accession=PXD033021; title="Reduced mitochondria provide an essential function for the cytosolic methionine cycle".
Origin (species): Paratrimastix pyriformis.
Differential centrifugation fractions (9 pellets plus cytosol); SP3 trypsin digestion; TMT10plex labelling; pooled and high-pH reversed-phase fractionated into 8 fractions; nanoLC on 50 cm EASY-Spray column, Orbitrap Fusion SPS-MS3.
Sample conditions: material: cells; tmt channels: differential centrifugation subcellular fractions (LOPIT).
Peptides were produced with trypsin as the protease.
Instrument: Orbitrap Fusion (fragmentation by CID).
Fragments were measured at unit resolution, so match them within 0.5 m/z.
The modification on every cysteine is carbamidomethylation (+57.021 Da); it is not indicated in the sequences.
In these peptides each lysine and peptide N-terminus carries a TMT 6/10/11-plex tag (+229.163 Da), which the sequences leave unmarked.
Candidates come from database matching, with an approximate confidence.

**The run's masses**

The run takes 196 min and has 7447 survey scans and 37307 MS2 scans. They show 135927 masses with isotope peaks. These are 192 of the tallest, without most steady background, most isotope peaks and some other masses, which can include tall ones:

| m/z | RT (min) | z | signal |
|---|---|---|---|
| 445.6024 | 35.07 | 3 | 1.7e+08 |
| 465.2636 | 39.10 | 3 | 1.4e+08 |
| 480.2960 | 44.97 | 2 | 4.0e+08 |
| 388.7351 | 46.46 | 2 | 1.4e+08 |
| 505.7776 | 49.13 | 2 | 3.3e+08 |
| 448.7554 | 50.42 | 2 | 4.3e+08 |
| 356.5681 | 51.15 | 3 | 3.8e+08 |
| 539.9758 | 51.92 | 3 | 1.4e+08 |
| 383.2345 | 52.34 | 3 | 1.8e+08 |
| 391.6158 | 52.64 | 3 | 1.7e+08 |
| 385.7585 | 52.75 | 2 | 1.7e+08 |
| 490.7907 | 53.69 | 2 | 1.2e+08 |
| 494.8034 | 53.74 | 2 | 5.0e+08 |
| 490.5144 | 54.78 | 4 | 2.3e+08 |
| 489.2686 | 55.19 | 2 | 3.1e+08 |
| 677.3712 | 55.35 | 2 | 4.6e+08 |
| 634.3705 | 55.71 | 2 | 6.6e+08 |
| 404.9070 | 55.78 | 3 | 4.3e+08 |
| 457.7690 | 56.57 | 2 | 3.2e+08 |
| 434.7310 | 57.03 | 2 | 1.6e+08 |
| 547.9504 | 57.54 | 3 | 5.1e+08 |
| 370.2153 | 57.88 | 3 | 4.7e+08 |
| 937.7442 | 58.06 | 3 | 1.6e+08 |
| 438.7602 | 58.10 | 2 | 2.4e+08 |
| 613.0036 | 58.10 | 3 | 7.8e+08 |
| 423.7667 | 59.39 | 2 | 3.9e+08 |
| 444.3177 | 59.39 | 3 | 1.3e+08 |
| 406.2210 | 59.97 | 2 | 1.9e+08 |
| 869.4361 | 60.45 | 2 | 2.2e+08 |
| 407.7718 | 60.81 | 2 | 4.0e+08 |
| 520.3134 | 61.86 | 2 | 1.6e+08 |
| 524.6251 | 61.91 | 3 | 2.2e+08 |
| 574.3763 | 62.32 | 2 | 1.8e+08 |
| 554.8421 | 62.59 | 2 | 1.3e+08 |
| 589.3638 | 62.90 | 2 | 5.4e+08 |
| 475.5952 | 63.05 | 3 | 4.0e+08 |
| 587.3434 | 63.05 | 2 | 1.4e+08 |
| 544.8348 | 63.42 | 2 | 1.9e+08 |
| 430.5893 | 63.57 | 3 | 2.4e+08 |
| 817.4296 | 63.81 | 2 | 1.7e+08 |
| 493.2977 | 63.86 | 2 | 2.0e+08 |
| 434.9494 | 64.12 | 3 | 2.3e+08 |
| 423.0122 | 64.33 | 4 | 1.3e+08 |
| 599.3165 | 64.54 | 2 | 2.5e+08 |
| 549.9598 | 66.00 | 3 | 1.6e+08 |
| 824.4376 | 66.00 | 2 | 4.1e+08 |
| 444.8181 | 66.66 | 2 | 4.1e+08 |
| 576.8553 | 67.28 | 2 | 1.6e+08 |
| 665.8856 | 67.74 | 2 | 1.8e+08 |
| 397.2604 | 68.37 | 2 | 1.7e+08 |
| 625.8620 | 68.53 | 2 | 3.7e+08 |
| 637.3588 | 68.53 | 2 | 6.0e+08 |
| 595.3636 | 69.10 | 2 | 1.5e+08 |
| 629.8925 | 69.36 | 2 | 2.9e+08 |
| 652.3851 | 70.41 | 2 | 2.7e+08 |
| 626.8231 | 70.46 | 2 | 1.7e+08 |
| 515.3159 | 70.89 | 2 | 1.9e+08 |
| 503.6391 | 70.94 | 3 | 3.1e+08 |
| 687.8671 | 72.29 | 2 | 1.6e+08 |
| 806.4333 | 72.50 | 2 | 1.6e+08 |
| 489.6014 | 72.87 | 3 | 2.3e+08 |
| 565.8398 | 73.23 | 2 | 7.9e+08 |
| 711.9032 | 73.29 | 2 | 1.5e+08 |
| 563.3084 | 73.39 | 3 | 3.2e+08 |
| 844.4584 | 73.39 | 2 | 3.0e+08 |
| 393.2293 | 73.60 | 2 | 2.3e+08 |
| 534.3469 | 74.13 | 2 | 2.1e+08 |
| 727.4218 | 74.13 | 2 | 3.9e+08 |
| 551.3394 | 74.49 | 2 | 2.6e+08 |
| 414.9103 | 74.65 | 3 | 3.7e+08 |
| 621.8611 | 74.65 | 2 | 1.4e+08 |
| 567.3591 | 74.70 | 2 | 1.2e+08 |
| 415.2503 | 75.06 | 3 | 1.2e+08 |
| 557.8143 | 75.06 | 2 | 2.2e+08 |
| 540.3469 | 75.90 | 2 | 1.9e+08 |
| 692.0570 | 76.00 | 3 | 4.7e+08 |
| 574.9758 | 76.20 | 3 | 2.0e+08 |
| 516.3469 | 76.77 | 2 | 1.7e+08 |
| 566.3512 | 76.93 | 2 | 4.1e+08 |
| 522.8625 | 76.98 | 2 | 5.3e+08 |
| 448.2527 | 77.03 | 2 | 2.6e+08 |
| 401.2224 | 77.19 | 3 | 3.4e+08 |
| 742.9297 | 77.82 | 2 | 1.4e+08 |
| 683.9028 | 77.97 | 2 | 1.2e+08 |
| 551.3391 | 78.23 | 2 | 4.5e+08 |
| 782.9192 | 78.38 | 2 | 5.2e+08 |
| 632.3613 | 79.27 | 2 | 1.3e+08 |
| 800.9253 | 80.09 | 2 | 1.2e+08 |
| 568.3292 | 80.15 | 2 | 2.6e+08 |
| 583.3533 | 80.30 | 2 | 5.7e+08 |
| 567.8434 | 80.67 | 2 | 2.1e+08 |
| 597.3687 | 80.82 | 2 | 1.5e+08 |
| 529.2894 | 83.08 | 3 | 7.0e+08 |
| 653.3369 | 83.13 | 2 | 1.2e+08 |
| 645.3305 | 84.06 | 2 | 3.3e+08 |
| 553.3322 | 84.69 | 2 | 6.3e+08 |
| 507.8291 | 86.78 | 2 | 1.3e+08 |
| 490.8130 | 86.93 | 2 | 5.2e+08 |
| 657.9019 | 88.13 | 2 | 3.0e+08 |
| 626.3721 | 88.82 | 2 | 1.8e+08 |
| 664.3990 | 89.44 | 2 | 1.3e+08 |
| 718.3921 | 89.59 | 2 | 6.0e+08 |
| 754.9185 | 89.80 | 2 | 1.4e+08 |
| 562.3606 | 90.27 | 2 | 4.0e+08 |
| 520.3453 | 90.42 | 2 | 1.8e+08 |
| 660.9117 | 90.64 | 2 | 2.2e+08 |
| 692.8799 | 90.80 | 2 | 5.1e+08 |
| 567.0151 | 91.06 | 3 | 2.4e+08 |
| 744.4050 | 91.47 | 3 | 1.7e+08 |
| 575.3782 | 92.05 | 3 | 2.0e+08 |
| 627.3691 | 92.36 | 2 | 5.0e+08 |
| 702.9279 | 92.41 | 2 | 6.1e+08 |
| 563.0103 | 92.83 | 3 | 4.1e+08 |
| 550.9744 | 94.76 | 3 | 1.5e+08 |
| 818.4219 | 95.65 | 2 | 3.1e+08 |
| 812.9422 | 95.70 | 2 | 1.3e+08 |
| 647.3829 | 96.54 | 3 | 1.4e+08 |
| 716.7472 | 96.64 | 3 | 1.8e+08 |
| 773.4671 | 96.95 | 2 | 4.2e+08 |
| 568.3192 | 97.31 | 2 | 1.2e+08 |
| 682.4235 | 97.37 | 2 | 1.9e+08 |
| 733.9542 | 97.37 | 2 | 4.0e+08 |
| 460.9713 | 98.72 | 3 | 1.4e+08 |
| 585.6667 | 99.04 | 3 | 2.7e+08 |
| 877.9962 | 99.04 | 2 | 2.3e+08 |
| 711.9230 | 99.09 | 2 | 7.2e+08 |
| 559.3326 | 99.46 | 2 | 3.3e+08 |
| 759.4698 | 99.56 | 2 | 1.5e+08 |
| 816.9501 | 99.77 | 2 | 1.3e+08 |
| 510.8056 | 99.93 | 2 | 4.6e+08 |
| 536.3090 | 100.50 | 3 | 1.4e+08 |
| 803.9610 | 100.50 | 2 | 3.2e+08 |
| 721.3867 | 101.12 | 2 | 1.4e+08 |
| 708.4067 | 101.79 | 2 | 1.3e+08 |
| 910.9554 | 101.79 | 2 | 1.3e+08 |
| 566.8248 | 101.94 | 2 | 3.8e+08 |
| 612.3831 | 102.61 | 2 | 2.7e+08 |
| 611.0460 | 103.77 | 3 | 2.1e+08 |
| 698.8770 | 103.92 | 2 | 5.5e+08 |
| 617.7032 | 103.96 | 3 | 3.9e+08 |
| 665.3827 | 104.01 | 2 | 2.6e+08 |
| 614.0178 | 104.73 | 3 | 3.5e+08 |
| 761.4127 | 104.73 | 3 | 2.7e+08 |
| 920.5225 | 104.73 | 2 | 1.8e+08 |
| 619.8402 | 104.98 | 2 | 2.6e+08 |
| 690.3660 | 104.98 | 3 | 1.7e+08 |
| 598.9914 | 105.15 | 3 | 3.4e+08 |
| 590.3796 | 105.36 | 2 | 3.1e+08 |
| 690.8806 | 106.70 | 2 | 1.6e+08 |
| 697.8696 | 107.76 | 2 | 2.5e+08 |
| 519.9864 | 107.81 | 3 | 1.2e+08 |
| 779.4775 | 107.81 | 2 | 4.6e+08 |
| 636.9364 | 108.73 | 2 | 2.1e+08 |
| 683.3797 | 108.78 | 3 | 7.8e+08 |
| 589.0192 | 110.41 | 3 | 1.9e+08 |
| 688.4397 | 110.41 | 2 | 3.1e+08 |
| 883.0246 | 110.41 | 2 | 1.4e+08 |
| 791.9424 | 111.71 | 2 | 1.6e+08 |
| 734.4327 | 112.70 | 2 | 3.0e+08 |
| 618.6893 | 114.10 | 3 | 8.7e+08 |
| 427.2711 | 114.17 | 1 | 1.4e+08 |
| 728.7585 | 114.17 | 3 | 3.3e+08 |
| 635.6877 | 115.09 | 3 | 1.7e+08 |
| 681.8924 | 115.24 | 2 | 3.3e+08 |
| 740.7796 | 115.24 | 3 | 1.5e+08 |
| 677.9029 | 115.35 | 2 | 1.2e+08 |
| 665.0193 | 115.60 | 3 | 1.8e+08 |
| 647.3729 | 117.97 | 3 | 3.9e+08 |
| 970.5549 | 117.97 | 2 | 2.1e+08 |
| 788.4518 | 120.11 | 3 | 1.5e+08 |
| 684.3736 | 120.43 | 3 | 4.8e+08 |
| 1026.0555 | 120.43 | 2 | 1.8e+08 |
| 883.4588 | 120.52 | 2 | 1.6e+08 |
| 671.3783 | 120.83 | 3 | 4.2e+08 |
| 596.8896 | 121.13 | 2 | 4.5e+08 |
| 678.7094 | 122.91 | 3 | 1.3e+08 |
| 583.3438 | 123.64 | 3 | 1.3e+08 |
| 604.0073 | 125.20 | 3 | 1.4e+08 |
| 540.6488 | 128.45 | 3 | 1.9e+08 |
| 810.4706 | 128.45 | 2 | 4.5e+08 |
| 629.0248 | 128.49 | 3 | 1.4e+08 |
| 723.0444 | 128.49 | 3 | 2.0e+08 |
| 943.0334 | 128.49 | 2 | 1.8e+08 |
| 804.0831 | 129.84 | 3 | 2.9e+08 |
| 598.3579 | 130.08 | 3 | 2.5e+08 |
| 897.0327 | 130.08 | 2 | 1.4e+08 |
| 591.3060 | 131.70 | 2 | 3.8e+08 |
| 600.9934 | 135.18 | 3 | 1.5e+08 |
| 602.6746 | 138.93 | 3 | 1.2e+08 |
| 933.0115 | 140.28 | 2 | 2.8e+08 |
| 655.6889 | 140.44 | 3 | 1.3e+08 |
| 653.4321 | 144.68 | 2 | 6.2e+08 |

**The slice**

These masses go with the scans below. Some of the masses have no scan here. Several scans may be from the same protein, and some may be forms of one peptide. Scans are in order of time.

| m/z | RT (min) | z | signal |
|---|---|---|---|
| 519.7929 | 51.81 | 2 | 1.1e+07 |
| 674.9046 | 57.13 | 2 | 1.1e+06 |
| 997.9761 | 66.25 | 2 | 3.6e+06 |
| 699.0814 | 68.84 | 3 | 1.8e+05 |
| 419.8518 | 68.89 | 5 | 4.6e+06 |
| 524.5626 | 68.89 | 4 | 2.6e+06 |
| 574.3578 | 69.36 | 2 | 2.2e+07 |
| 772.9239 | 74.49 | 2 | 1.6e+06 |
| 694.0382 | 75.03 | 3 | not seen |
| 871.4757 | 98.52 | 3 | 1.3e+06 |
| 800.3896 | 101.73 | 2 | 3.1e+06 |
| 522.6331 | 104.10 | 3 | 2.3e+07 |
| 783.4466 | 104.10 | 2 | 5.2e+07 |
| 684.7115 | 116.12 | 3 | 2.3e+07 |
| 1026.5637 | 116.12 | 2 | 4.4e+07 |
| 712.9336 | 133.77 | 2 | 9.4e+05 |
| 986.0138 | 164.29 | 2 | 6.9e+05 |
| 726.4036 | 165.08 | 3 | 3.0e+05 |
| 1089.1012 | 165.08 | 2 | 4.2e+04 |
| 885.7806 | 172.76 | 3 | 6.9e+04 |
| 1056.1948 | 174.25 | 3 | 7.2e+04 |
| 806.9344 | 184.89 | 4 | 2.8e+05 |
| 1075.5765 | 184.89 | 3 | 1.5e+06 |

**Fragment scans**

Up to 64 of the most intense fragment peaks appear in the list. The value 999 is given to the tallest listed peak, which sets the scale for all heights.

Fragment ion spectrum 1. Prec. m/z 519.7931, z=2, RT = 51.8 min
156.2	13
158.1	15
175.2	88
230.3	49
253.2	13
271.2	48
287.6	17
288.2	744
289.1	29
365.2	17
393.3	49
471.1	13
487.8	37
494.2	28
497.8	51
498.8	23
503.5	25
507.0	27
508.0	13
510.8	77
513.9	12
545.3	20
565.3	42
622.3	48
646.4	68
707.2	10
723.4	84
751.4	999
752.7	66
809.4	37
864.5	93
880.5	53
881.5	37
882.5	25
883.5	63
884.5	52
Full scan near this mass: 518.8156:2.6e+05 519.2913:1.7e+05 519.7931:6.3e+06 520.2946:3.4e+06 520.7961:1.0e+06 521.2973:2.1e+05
ID: YTAGEIR, 99%
Protein: V-type proton ATPase subunit D 1 (PAPYR_7189, A0ABQ8UDL9)
Interpreted peaks: 175.2 is y1 +R, 288.2 is y2 +I, 545.3 is y5 +AGE, 646.4 is y6 +T, 393.3 is b1 +Y, 494.2 is b2 +T, 565.3 is b3 +A, 622.3 is b4 +G, 751.4 is b5 +E, 864.5 is b6 +I, 271.2 is y2-NH3, 365.2 is a1, 723.4 is a5, 510.8 is prec-H2O²⁺

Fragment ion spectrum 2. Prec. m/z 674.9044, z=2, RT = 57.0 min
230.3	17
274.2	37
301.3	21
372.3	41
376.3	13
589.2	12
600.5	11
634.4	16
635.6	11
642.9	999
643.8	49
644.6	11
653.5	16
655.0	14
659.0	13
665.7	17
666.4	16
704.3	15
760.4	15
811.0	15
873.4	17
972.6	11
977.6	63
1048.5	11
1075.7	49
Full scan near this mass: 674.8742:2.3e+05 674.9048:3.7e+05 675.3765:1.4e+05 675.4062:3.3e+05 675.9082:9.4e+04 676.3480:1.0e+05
ID: M[Oxidation]VLQQQK, 90%
Protein: V-type proton ATPase subunit D 1 (PAPYR_7189, A0ABQ8UDL9)
Interpreted peaks: 376.3 is y1 +K

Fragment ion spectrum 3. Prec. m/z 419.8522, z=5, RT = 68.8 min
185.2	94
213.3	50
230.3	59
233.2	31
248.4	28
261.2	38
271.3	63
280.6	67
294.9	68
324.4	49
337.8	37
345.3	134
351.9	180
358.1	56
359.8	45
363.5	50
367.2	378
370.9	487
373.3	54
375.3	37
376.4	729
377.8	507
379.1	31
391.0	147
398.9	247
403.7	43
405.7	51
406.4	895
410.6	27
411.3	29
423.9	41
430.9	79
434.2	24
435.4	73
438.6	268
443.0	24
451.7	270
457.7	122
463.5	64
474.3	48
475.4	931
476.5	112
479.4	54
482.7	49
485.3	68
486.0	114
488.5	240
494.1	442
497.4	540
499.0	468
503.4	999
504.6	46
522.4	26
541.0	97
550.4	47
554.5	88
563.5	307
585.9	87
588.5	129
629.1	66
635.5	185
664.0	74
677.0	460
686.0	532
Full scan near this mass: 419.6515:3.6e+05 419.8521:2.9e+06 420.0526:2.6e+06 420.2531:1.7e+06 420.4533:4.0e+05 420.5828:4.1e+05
ID: DKHMEAVTHLVK, 99%
Protein: V-type proton ATPase subunit D 1 (PAPYR_7189, A0ABQ8UDL9)
Interpreted peaks: 376.4 is y1 +K, 475.4 is y2 +V, 588.5 is y3 +L, 463.5 is y6²⁺ +VTH, 499.0 is y7²⁺ +A, 563.5 is y8²⁺ +E, 629.1 is y9²⁺ +M, 345.3 is b1 +D, 351.9 is b2²⁺ +K, 486.0 is b4²⁺ +HM, 585.9 is b6²⁺ +EA, 635.5 is b7²⁺ +V, 686.0 is b8²⁺ +T, 503.4 is b9³⁺ +H, 554.5 is y8-H2O²⁺, 476.5 is y2 iso1

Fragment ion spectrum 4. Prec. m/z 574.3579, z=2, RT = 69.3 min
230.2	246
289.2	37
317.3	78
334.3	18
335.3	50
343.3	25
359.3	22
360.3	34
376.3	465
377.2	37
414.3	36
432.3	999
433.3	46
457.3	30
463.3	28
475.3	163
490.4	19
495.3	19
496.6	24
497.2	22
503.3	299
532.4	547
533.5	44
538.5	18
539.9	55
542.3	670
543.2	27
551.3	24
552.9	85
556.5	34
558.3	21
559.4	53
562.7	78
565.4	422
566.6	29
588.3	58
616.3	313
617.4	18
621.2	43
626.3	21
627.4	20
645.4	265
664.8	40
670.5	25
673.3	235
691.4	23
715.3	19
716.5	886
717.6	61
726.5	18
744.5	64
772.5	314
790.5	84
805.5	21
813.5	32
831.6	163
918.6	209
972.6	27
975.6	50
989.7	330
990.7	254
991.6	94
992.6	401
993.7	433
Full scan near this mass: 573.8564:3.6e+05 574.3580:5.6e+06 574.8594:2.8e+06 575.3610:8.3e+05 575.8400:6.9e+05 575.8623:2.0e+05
ID: SDALGVK, 99%
Protein: V-type proton ATPase subunit D 1 (PAPYR_7189, A0ABQ8UDL9)
Interpreted peaks: 376.3 is y1 +K, 475.3 is y2 +V, 532.4 is y3 +G, 645.4 is y4 +L, 716.5 is y5 +A, 831.6 is y6 +D, 317.3 is b1 +S, 432.3 is b2 +D, 503.3 is b3 +A, 616.3 is b4 +L, 673.3 is b5 +G, 772.5 is b6 +V, 457.3 is y2-H2O, 813.5 is y6-H2O, 414.3 is b2-H2O, 289.2 is a1, 588.3 is a4, 565.4 is prec-H2O²⁺, 377.2 is y1 iso1, 433.3 is b2 iso1, 533.5 is y3 iso1, 617.4 is b4 iso1, 717.6 is y5 iso1

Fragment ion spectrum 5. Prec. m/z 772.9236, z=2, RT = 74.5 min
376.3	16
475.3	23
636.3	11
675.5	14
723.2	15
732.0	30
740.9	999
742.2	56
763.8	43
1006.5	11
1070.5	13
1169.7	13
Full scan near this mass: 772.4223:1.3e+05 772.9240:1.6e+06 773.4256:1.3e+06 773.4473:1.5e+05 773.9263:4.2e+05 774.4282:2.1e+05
ID: TASFSM[Oxidation]AEVK, 90%
Protein: V-type proton ATPase subunit D 1 (PAPYR_7189, A0ABQ8UDL9)
Interpreted peaks: 376.3 is y1 +K, 475.3 is y2 +V, 675.5 is y4 +AE, 636.3 is b4, 1070.5 is b8, 763.8 is prec-H2O²⁺

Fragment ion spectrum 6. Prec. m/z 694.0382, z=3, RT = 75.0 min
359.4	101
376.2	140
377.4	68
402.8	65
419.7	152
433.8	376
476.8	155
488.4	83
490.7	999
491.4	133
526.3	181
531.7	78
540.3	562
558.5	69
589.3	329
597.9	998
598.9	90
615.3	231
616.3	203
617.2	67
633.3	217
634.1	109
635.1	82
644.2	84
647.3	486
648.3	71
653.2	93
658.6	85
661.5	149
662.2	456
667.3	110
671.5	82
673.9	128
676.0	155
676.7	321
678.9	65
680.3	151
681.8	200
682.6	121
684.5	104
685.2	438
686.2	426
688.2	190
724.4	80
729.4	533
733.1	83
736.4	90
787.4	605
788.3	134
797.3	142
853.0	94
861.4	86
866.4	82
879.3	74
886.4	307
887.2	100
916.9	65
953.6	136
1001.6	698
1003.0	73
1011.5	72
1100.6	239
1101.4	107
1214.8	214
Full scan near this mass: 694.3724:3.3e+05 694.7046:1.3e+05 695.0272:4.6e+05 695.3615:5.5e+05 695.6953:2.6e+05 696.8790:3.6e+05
ID: EEQIHNVDVTAQQIAR, 99%
Protein: Carbamate kinase (PAPYR_6208, A0ABQ8UFR7)
Interpreted peaks: 615.3 is y5, 787.4 is y7 +TA, 886.4 is y8 +V, 1001.6 is y9 +D, 1100.6 is y10 +V, 1214.8 is y11 +N, 676.7 is y12²⁺ +H, 733.1 is y13²⁺ +I, 488.4 is b2 +EE, 729.4 is b4 +QI, 866.4 is b5 +H, 433.8 is b5²⁺, 490.7 is b6²⁺ +N, 540.3 is b7²⁺ +V, 597.9 is b8²⁺ +D, 647.3 is b9²⁺ +V, 953.6 is b15²⁺, 797.3 is b12²⁺ or y14²⁺, 861.4 is y15²⁺ or b13²⁺, 688.2 is prec-H2O³⁺, 788.3 is y7 iso1, 1101.4 is y10 iso1

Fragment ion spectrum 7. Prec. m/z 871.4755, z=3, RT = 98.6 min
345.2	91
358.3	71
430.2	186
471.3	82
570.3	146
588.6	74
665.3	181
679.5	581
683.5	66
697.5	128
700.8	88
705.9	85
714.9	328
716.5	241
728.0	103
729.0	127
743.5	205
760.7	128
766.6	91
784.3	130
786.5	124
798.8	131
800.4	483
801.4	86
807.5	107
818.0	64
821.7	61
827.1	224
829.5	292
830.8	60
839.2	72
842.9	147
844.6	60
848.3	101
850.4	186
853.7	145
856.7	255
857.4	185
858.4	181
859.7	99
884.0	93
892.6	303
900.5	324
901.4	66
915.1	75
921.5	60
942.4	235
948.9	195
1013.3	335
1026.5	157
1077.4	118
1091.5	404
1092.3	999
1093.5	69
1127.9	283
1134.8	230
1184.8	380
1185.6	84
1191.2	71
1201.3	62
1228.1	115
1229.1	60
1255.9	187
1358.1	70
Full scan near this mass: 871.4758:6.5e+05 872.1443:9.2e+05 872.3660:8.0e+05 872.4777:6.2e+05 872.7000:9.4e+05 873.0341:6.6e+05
ID: QIVLTHGN[Ammonia-loss]GPQAGNLALQQDLGR, 45%; or QIVLTHGNGPQ[Ammonia-loss]AGNLALQQDLGR, 30%
The site of the modification is ambiguous.
Protein: Carbamate kinase (PAPYR_6208, A0ABQ8UFR7), if the peptide is right
Interpreted peaks, assuming the first: 345.2 is y3 +LGR, 588.6 is y5 +QD, 716.5 is y6 +Q, 829.5 is y7 +L, 900.5 is y8 +A, 1127.9 is y10 +NL, 1184.8 is y11 +G, 1255.9 is y12 +A, 818.0 is y16²⁺, 915.1 is y18²⁺ +HG, 358.3 is b1 +Q, 471.3 is b2 +I, 683.5 is b4 +VL, 921.5 is b6 +TH, 679.5 is b11²⁺, 743.5 is b13²⁺ +AG, 800.4 is b14²⁺ +N, 857.4 is b15²⁺ +L, 892.6 is b16²⁺ +A, 1013.3 is b18²⁺ +LQ, 1077.4 is b19²⁺ +Q, 1134.8 is b20²⁺ +D, 1191.2 is b21²⁺ +L, 760.7 is y15-H2O²⁺, 766.6 is b5-H2O, 705.9 is b12-H2O²⁺, 848.3 is b15-H2O²⁺, 570.3 is b3 or y5-H2O, 714.9 is b12²⁺ or y21³⁺, 901.4 is y8 iso1, 1185.6 is y11 iso1

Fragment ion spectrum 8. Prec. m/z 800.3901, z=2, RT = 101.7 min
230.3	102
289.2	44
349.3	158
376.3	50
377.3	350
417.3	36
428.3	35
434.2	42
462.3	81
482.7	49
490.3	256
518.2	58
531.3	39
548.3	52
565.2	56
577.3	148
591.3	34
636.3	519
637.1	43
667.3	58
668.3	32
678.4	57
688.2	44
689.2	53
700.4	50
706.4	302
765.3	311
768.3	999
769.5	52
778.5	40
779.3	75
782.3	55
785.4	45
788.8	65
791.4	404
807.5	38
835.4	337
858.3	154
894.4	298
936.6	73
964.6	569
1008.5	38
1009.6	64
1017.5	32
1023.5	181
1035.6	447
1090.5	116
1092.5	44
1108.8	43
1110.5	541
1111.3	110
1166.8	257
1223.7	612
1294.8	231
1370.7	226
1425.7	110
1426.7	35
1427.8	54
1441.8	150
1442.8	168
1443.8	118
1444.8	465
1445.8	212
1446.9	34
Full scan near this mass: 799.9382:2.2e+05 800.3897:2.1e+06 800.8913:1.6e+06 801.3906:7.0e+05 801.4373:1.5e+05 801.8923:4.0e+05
ID: FLSEEEAMQMR, 99%
Protein: Carbamate kinase (PAPYR_6208, A0ABQ8UFR7)
Interpreted peaks: 434.2 is y3 +QMR, 565.2 is y4 +M, 636.3 is y5 +A, 765.3 is y6 +E, 894.4 is y7 +E, 1023.5 is y8 +E, 1110.5 is y9 +S, 1223.7 is y10 +L, 377.3 is b1 +F, 490.3 is b2 +L, 577.3 is b3 +S, 706.4 is b4 +E, 835.4 is b5 +E, 964.6 is b6 +E, 1035.6 is b7 +A, 1166.8 is b8 +M, 1294.8 is b9 +Q, 1425.7 is b10 +M, 289.2 is y2-NH3, 417.3 is y3-NH3, 548.3 is y4-NH3, 1092.5 is y9-H2O, 1017.5 is b7-H2O, 349.3 is a1, 462.3 is a2, 678.4 is a4, 807.5 is a5, 936.6 is a6, 791.4 is prec-H2O²⁺, 637.1 is y5 iso1, 1426.7 is b10 iso1

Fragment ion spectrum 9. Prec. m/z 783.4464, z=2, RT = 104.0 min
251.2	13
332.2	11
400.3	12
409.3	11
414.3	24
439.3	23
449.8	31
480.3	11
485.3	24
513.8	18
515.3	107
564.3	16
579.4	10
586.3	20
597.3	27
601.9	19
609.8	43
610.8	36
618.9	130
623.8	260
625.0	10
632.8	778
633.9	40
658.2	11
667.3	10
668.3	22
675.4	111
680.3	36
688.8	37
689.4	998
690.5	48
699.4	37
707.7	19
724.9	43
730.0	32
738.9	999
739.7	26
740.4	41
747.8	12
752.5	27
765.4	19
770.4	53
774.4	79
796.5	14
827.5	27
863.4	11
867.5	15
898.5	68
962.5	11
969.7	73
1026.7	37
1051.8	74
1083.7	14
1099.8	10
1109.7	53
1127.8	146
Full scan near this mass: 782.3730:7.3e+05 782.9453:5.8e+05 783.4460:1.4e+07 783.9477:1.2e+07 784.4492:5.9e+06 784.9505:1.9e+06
ID: AVDALAGAAGTHIVA, 99%
Protein: Carbamate kinase (PAPYR_6208, A0ABQ8UFR7)
Interpreted peaks: 439.3 is y4, 597.3 is y6 +GT, 668.3 is y7 +A, 1051.8 is y12, 515.3 is b3 +AVD, 586.3 is b4 +A, 699.4 is b5 +L, 770.4 is b6 +A, 827.5 is b7 +G, 898.5 is b8 +A, 969.7 is b9 +A, 1026.7 is b10 +G, 1127.8 is b11 +T, 632.8 is b12²⁺ +H, 689.4 is b13²⁺ +I, 738.9 is b14²⁺ +V, 752.5 is b6-H2O, 1109.7 is b11-H2O, 623.8 is b12-H2O²⁺, 774.4 is prec-H2O²⁺

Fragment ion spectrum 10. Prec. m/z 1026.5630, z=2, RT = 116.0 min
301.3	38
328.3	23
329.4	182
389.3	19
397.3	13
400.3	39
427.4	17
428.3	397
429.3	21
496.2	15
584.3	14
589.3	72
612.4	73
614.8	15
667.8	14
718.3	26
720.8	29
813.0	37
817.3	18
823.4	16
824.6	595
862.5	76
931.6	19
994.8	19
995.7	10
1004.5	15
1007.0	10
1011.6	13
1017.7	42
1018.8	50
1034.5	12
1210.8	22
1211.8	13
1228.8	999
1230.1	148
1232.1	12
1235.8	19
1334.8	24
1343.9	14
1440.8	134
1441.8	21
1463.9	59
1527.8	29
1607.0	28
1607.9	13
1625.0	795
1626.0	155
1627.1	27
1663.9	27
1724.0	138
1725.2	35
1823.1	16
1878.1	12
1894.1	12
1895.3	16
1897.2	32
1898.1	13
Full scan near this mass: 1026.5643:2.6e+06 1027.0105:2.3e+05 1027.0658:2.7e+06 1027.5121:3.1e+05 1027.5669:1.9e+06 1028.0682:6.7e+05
ID: VVPSPDPISNVEAETIR, 99%
Protein: Carbamate kinase (PAPYR_6208, A0ABQ8UFR7)
Interpreted peaks: 589.3 is y5, 718.3 is y6 +E, 1018.8 is y9 +SNV, 1228.8 is y11 +PI, 1440.8 is y13 +PD, 1527.8 is y14 +S, 1625.0 is y15 +P, 813.0 is y15²⁺, 1724.0 is y16 +V, 862.5 is y16²⁺, 329.4 is b1 +V, 428.3 is b2 +V, 612.4 is b4 +PS, 824.6 is b6 +PD, 1235.8 is b10, 1334.8 is b11 +V, 1463.9 is b12 +E, 1663.9 is b14 +AE, 1878.1 is b16 +TI, 1210.8 is y11-H2O, 1607.0 is y15-H2O, 301.3 is a1, 400.3 is a2, 429.3 is b2 iso1, 1441.8 is y13 iso1, 1626.0 is y15 iso1, 1725.2 is y16 iso1

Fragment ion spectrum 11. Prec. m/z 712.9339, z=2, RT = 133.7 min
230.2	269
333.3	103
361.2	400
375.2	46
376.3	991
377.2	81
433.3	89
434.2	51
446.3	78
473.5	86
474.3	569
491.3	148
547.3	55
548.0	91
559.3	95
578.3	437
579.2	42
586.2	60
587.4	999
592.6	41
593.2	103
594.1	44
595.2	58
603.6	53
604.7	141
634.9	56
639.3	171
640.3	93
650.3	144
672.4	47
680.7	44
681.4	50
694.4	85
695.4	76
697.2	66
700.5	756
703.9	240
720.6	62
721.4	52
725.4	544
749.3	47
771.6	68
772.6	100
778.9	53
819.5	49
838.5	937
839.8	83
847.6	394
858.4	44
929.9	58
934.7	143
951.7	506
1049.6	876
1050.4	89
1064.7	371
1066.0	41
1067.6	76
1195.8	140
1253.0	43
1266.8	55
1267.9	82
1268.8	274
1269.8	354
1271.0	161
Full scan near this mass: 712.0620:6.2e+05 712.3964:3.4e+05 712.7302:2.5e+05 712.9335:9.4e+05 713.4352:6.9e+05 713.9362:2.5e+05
ID: MLILFSDK, 99%
Protein: COMMD2 protein (PAPYR_6144, A0ABQ8UFY5)
Interpreted peaks: 376.3 is y1 +K, 491.3 is y2 +D, 578.3 is y3 +S, 725.4 is y4 +F, 838.5 is y5 +L, 951.7 is y6 +I, 1064.7 is y7 +L, 361.2 is b1 +M, 474.3 is b2 +L, 587.4 is b3 +I, 700.5 is b4 +L, 847.6 is b5 +F, 1049.6 is b7 +SD, 333.3 is a1, 446.3 is a2, 559.3 is a3, 672.4 is a4, 819.5 is a5, 703.9 is prec-H2O²⁺, 377.2 is y1 iso1, 579.2 is y3 iso1, 1050.4 is b7 iso1

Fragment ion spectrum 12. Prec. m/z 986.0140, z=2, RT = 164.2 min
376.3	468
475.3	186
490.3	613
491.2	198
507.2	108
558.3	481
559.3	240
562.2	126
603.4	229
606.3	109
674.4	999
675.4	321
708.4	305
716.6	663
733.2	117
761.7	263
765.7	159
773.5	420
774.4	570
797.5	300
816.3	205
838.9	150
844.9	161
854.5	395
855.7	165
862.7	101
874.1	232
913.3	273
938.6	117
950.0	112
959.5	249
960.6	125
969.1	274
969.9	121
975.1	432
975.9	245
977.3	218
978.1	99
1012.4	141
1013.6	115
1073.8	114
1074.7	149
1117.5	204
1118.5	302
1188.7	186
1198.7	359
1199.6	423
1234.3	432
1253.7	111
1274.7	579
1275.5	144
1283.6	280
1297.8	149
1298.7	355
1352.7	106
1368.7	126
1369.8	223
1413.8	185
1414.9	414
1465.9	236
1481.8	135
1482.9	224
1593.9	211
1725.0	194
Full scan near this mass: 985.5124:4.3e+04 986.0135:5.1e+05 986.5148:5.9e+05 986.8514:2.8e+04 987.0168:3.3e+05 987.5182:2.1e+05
ID: TGGIPAQPWDIVGAMTQ, 60%
Protein: Carbamate kinase (PAPYR_6208, A0ABQ8UFR7), if the peptide is right
Interpreted peaks: 507.2 is y5, 606.3 is y6 +V, 1117.5 is y10, 1413.8 is y13 +PAQ, 558.3 is b4, 854.5 is b7 +PAQ, 816.3 is y8-H2O, 708.4 is b6-H2O, 977.3 is prec-H2O²⁺, 559.3 is b4 iso1, 855.7 is b7 iso1

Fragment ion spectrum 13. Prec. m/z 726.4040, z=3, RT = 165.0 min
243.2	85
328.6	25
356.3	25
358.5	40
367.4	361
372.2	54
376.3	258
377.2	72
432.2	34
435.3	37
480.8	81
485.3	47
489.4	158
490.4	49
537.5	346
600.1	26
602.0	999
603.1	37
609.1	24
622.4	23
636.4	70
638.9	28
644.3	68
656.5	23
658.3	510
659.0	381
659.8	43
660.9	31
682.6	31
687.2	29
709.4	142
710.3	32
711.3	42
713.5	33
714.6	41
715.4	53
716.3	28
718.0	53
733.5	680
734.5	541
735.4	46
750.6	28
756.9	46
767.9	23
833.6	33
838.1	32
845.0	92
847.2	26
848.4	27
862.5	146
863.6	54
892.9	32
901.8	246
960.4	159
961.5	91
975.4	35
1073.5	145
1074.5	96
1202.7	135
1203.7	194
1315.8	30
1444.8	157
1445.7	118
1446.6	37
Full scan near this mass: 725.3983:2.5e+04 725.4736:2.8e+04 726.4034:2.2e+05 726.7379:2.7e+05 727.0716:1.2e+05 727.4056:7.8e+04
ID: NDLDCILELEPFLK, 99%
Protein: Uncharacterized protein (PAPYR_5086, A0ABQ8UNF9)
Interpreted peaks: 376.3 is y1 +K, 489.4 is y2 +L, 636.4 is y3 +F, 733.5 is y4 +P, 367.4 is y4²⁺, 862.5 is y5 +E, 960.4 is b6, 480.8 is b6²⁺, 1073.5 is b7 +L, 537.5 is b7²⁺, 1202.7 is b8 +E, 602.0 is b8²⁺, 1315.8 is b9 +L, 658.3 is b9²⁺, 1444.8 is b10 +E, 845.0 is b12²⁺ +PF, 901.8 is b13²⁺ +L, 715.4 is y4-H2O, 377.2 is y1 iso1, 490.4 is y2 iso1, 716.3 is y4-H2O iso1, 863.6 is y5 iso1, 961.5 is b6 iso1, 1074.5 is b7 iso1, 1445.7 is b10 iso1

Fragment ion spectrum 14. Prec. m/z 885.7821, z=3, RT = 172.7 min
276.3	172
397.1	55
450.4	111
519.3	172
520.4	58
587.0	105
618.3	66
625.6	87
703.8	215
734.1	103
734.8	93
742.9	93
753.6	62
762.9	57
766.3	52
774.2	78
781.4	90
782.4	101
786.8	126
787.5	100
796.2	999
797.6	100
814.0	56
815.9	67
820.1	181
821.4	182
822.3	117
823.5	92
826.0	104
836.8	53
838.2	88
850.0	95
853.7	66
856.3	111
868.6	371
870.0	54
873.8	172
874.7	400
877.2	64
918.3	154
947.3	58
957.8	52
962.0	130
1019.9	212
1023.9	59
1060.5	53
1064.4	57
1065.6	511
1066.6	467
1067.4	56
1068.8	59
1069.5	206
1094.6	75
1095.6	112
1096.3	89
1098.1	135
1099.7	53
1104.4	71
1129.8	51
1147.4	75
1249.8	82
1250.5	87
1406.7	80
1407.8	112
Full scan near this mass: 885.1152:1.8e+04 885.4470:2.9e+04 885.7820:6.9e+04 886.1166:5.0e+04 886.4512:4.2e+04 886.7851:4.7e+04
ID: DEIFSPFPSPSQFSEIVGWTR, 99%
Protein: Uncharacterized protein (PAPYR_5086, A0ABQ8UNF9)
Interpreted peaks: 276.3 is y2 +TR, 519.3 is y4 +GW, 618.3 is y5 +V, 947.3 is y8 +SEI, 1094.6 is y9 +F, 1406.7 is y12 +PSQ, 703.8 is y12²⁺, 796.2 is y14²⁺ +PS, 821.4 is b5, 1065.6 is b7 +PF, 1249.8 is b9 +PS, 781.4 is b12²⁺ +PSQ, 1019.9 is b16²⁺, 1069.5 is b17²⁺ +V, 918.3 is y16²⁺ or b6, 520.4 is y4 iso1, 822.3 is b5 iso1

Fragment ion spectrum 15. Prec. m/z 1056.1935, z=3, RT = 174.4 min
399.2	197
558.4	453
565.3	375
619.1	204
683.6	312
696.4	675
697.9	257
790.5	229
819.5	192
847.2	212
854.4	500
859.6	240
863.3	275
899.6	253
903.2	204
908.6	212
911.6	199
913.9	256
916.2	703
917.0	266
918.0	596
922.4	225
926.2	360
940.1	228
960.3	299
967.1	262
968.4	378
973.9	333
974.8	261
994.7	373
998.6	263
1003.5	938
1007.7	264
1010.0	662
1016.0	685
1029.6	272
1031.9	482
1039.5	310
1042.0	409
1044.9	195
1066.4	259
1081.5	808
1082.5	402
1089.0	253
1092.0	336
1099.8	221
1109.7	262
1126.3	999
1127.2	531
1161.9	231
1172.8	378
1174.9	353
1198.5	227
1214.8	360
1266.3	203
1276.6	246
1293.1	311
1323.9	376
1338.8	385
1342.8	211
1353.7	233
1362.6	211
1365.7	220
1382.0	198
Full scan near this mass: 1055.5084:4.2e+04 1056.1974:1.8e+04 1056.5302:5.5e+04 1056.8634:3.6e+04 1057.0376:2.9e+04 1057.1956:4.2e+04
ID: TGGIPAQPWDIVGAMTQGQIGYMFQN[Deamidated]R, 55%; or TGGIPAQPWDIVGAMTQGQIGYMFQ[Deamidated]NR, 35%
The site of the modification is ambiguous.
Protein: Carbamate kinase (PAPYR_6208, A0ABQ8UFR7)
Interpreted peaks, assuming the first: 565.3 is y4, 696.4 is y5 +M, 916.2 is y7 +GY, 1016.0 is y18²⁺, 558.4 is b4, 854.4 is b7 +PAQ, 1365.7 is b11, 1126.3 is b20²⁺

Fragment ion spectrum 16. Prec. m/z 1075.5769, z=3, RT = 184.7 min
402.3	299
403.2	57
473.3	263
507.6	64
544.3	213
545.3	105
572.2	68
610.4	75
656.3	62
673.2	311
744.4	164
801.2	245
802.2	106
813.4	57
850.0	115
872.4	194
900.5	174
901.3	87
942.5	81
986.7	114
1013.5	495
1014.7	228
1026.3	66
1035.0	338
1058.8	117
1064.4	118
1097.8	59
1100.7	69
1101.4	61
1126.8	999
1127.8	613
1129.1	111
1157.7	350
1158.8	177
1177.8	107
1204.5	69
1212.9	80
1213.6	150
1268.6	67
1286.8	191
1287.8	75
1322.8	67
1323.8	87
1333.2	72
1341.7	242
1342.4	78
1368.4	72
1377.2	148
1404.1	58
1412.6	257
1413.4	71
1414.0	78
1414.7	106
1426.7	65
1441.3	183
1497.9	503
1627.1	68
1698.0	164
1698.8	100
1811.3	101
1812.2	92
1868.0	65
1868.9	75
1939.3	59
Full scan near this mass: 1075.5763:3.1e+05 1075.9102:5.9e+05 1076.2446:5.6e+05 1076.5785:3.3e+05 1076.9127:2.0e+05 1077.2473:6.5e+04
ID: SENIAGVLLPVFEVLQEGNNAQEAAGLGR, 99%
Protein: V-type proton ATPase subunit D 1 (PAPYR_7189, A0ABQ8UDL9)
Interpreted peaks: 402.3 is y4, 473.3 is y5 +A, 544.3 is y6 +A, 872.4 is y9 +AQE, 986.7 is y10 +N, 1100.7 is y11 +N, 1157.7 is y12 +G, 1286.8 is y13 +E, 1414.7 is y14 +Q, 1333.2 is y26²⁺, 744.4 is b5, 900.5 is b7 +GV, 1013.5 is b8 +L, 1126.8 is b9 +L, 1322.8 is b11 +PV, 1698.0 is b14 +FEV, 850.0 is b14²⁺, 1939.3 is b16 +LQ, 1035.0 is b17²⁺ +E, 1377.2 is b24²⁺, 1412.6 is b25²⁺ +A, 1268.6 is y13-H2O, 1097.8 is y21-H2O²⁺, 673.2 is y7 or b4, 801.2 is y8 or b6, 403.2 is y4 iso1, 901.3 is b7 iso1, 1014.7 is b8 iso1, 1127.8 is b9 iso1, 1158.8 is y12 iso1, 1287.8 is y13 iso1, 1698.8 is b14 iso1

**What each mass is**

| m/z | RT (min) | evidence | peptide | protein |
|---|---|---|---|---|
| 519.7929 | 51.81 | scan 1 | YTAGEIR | V-type proton ATPase subunit D 1 (A0ABQ8UDL9) |
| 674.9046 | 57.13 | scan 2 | M[Oxidation]VLQQQK | V-type proton ATPase subunit D 1 (A0ABQ8UDL9) |
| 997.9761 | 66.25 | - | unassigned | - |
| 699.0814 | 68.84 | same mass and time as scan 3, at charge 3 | DKHMEAVTHLVK | V-type proton ATPase subunit D 1 (A0ABQ8UDL9) |
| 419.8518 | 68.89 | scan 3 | DKHMEAVTHLVK | V-type proton ATPase subunit D 1 (A0ABQ8UDL9) |
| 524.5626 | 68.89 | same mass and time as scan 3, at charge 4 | DKHMEAVTHLVK | V-type proton ATPase subunit D 1 (A0ABQ8UDL9) |
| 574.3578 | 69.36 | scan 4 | SDALGVK | V-type proton ATPase subunit D 1 (A0ABQ8UDL9) |
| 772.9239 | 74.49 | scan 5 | TASFSM[Oxidation]AEVK | V-type proton ATPase subunit D 1 (A0ABQ8UDL9) |
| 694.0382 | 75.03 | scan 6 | EEQIHNVDVTAQQIAR | Carbamate kinase (A0ABQ8UFR7) |
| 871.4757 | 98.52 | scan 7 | QIVLTHGN[Ammonia-loss]GPQAGNLALQQDLGR (only a guess) | Carbamate kinase (A0ABQ8UFR7), if the peptide is right |
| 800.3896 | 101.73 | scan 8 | FLSEEEAMQMR | Carbamate kinase (A0ABQ8UFR7) |
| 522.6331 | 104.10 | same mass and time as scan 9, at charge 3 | AVDALAGAAGTHIVA | Carbamate kinase (A0ABQ8UFR7) |
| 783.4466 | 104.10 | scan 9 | AVDALAGAAGTHIVA | Carbamate kinase (A0ABQ8UFR7) |
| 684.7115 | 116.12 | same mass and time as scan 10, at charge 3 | VVPSPDPISNVEAETIR | Carbamate kinase (A0ABQ8UFR7) |
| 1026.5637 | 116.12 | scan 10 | VVPSPDPISNVEAETIR | Carbamate kinase (A0ABQ8UFR7) |
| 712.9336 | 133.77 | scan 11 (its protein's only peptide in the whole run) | MLILFSDK | COMMD2 protein (A0ABQ8UFY5) (rests on one peptide) |
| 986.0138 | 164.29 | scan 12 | TGGIPAQPWDIVGAMTQ (uncertain) | Carbamate kinase (A0ABQ8UFR7), if the peptide is right |
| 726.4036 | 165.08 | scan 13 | NDLDCILELEPFLK | Uncharacterized protein (A0ABQ8UNF9) |
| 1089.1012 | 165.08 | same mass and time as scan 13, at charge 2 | NDLDCILELEPFLK | Uncharacterized protein (A0ABQ8UNF9) |
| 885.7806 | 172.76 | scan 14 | DEIFSPFPSPSQFSEIVGWTR | Uncharacterized protein (A0ABQ8UNF9) |
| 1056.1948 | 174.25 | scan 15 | TGGIPAQPWDIVGAMTQGQIGYMFQN[Deamidated]R (site uncertain) | Carbamate kinase (A0ABQ8UFR7) |
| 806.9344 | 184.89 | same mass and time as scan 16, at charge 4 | SENIAGVLLPVFEVLQEGNNAQEAAGLGR | V-type proton ATPase subunit D 1 (A0ABQ8UDL9) |
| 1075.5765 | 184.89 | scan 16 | SENIAGVLLPVFEVLQEGNNAQEAAGLGR | V-type proton ATPase subunit D 1 (A0ABQ8UDL9) |

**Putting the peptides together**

- Scans 1, 2, 3, 4, 5 and 16: 6 peptides of V-type proton ATPase subunit D 1 (PAPYR_7189, A0ABQ8UDL9). These scans cover residues 1-7, 24-30, 51-67, 86-114 and 124-135 of its 243 residues.
- Scans 6, 8, 9, 10 and 15: 5 peptides of Carbamate kinase (PAPYR_6208, A0ABQ8UFR7). These scans cover residues 22-37, 69-95, 137-147, 168-184 and 305-319 of its 319 residues. Scans 7 and 12 may belong here too.
- Scans 13 and 14: 2 peptides of Uncharacterized protein (PAPYR_5086, A0ABQ8UNF9). These scans cover residues 58-78 and 789-802 of its 823 residues.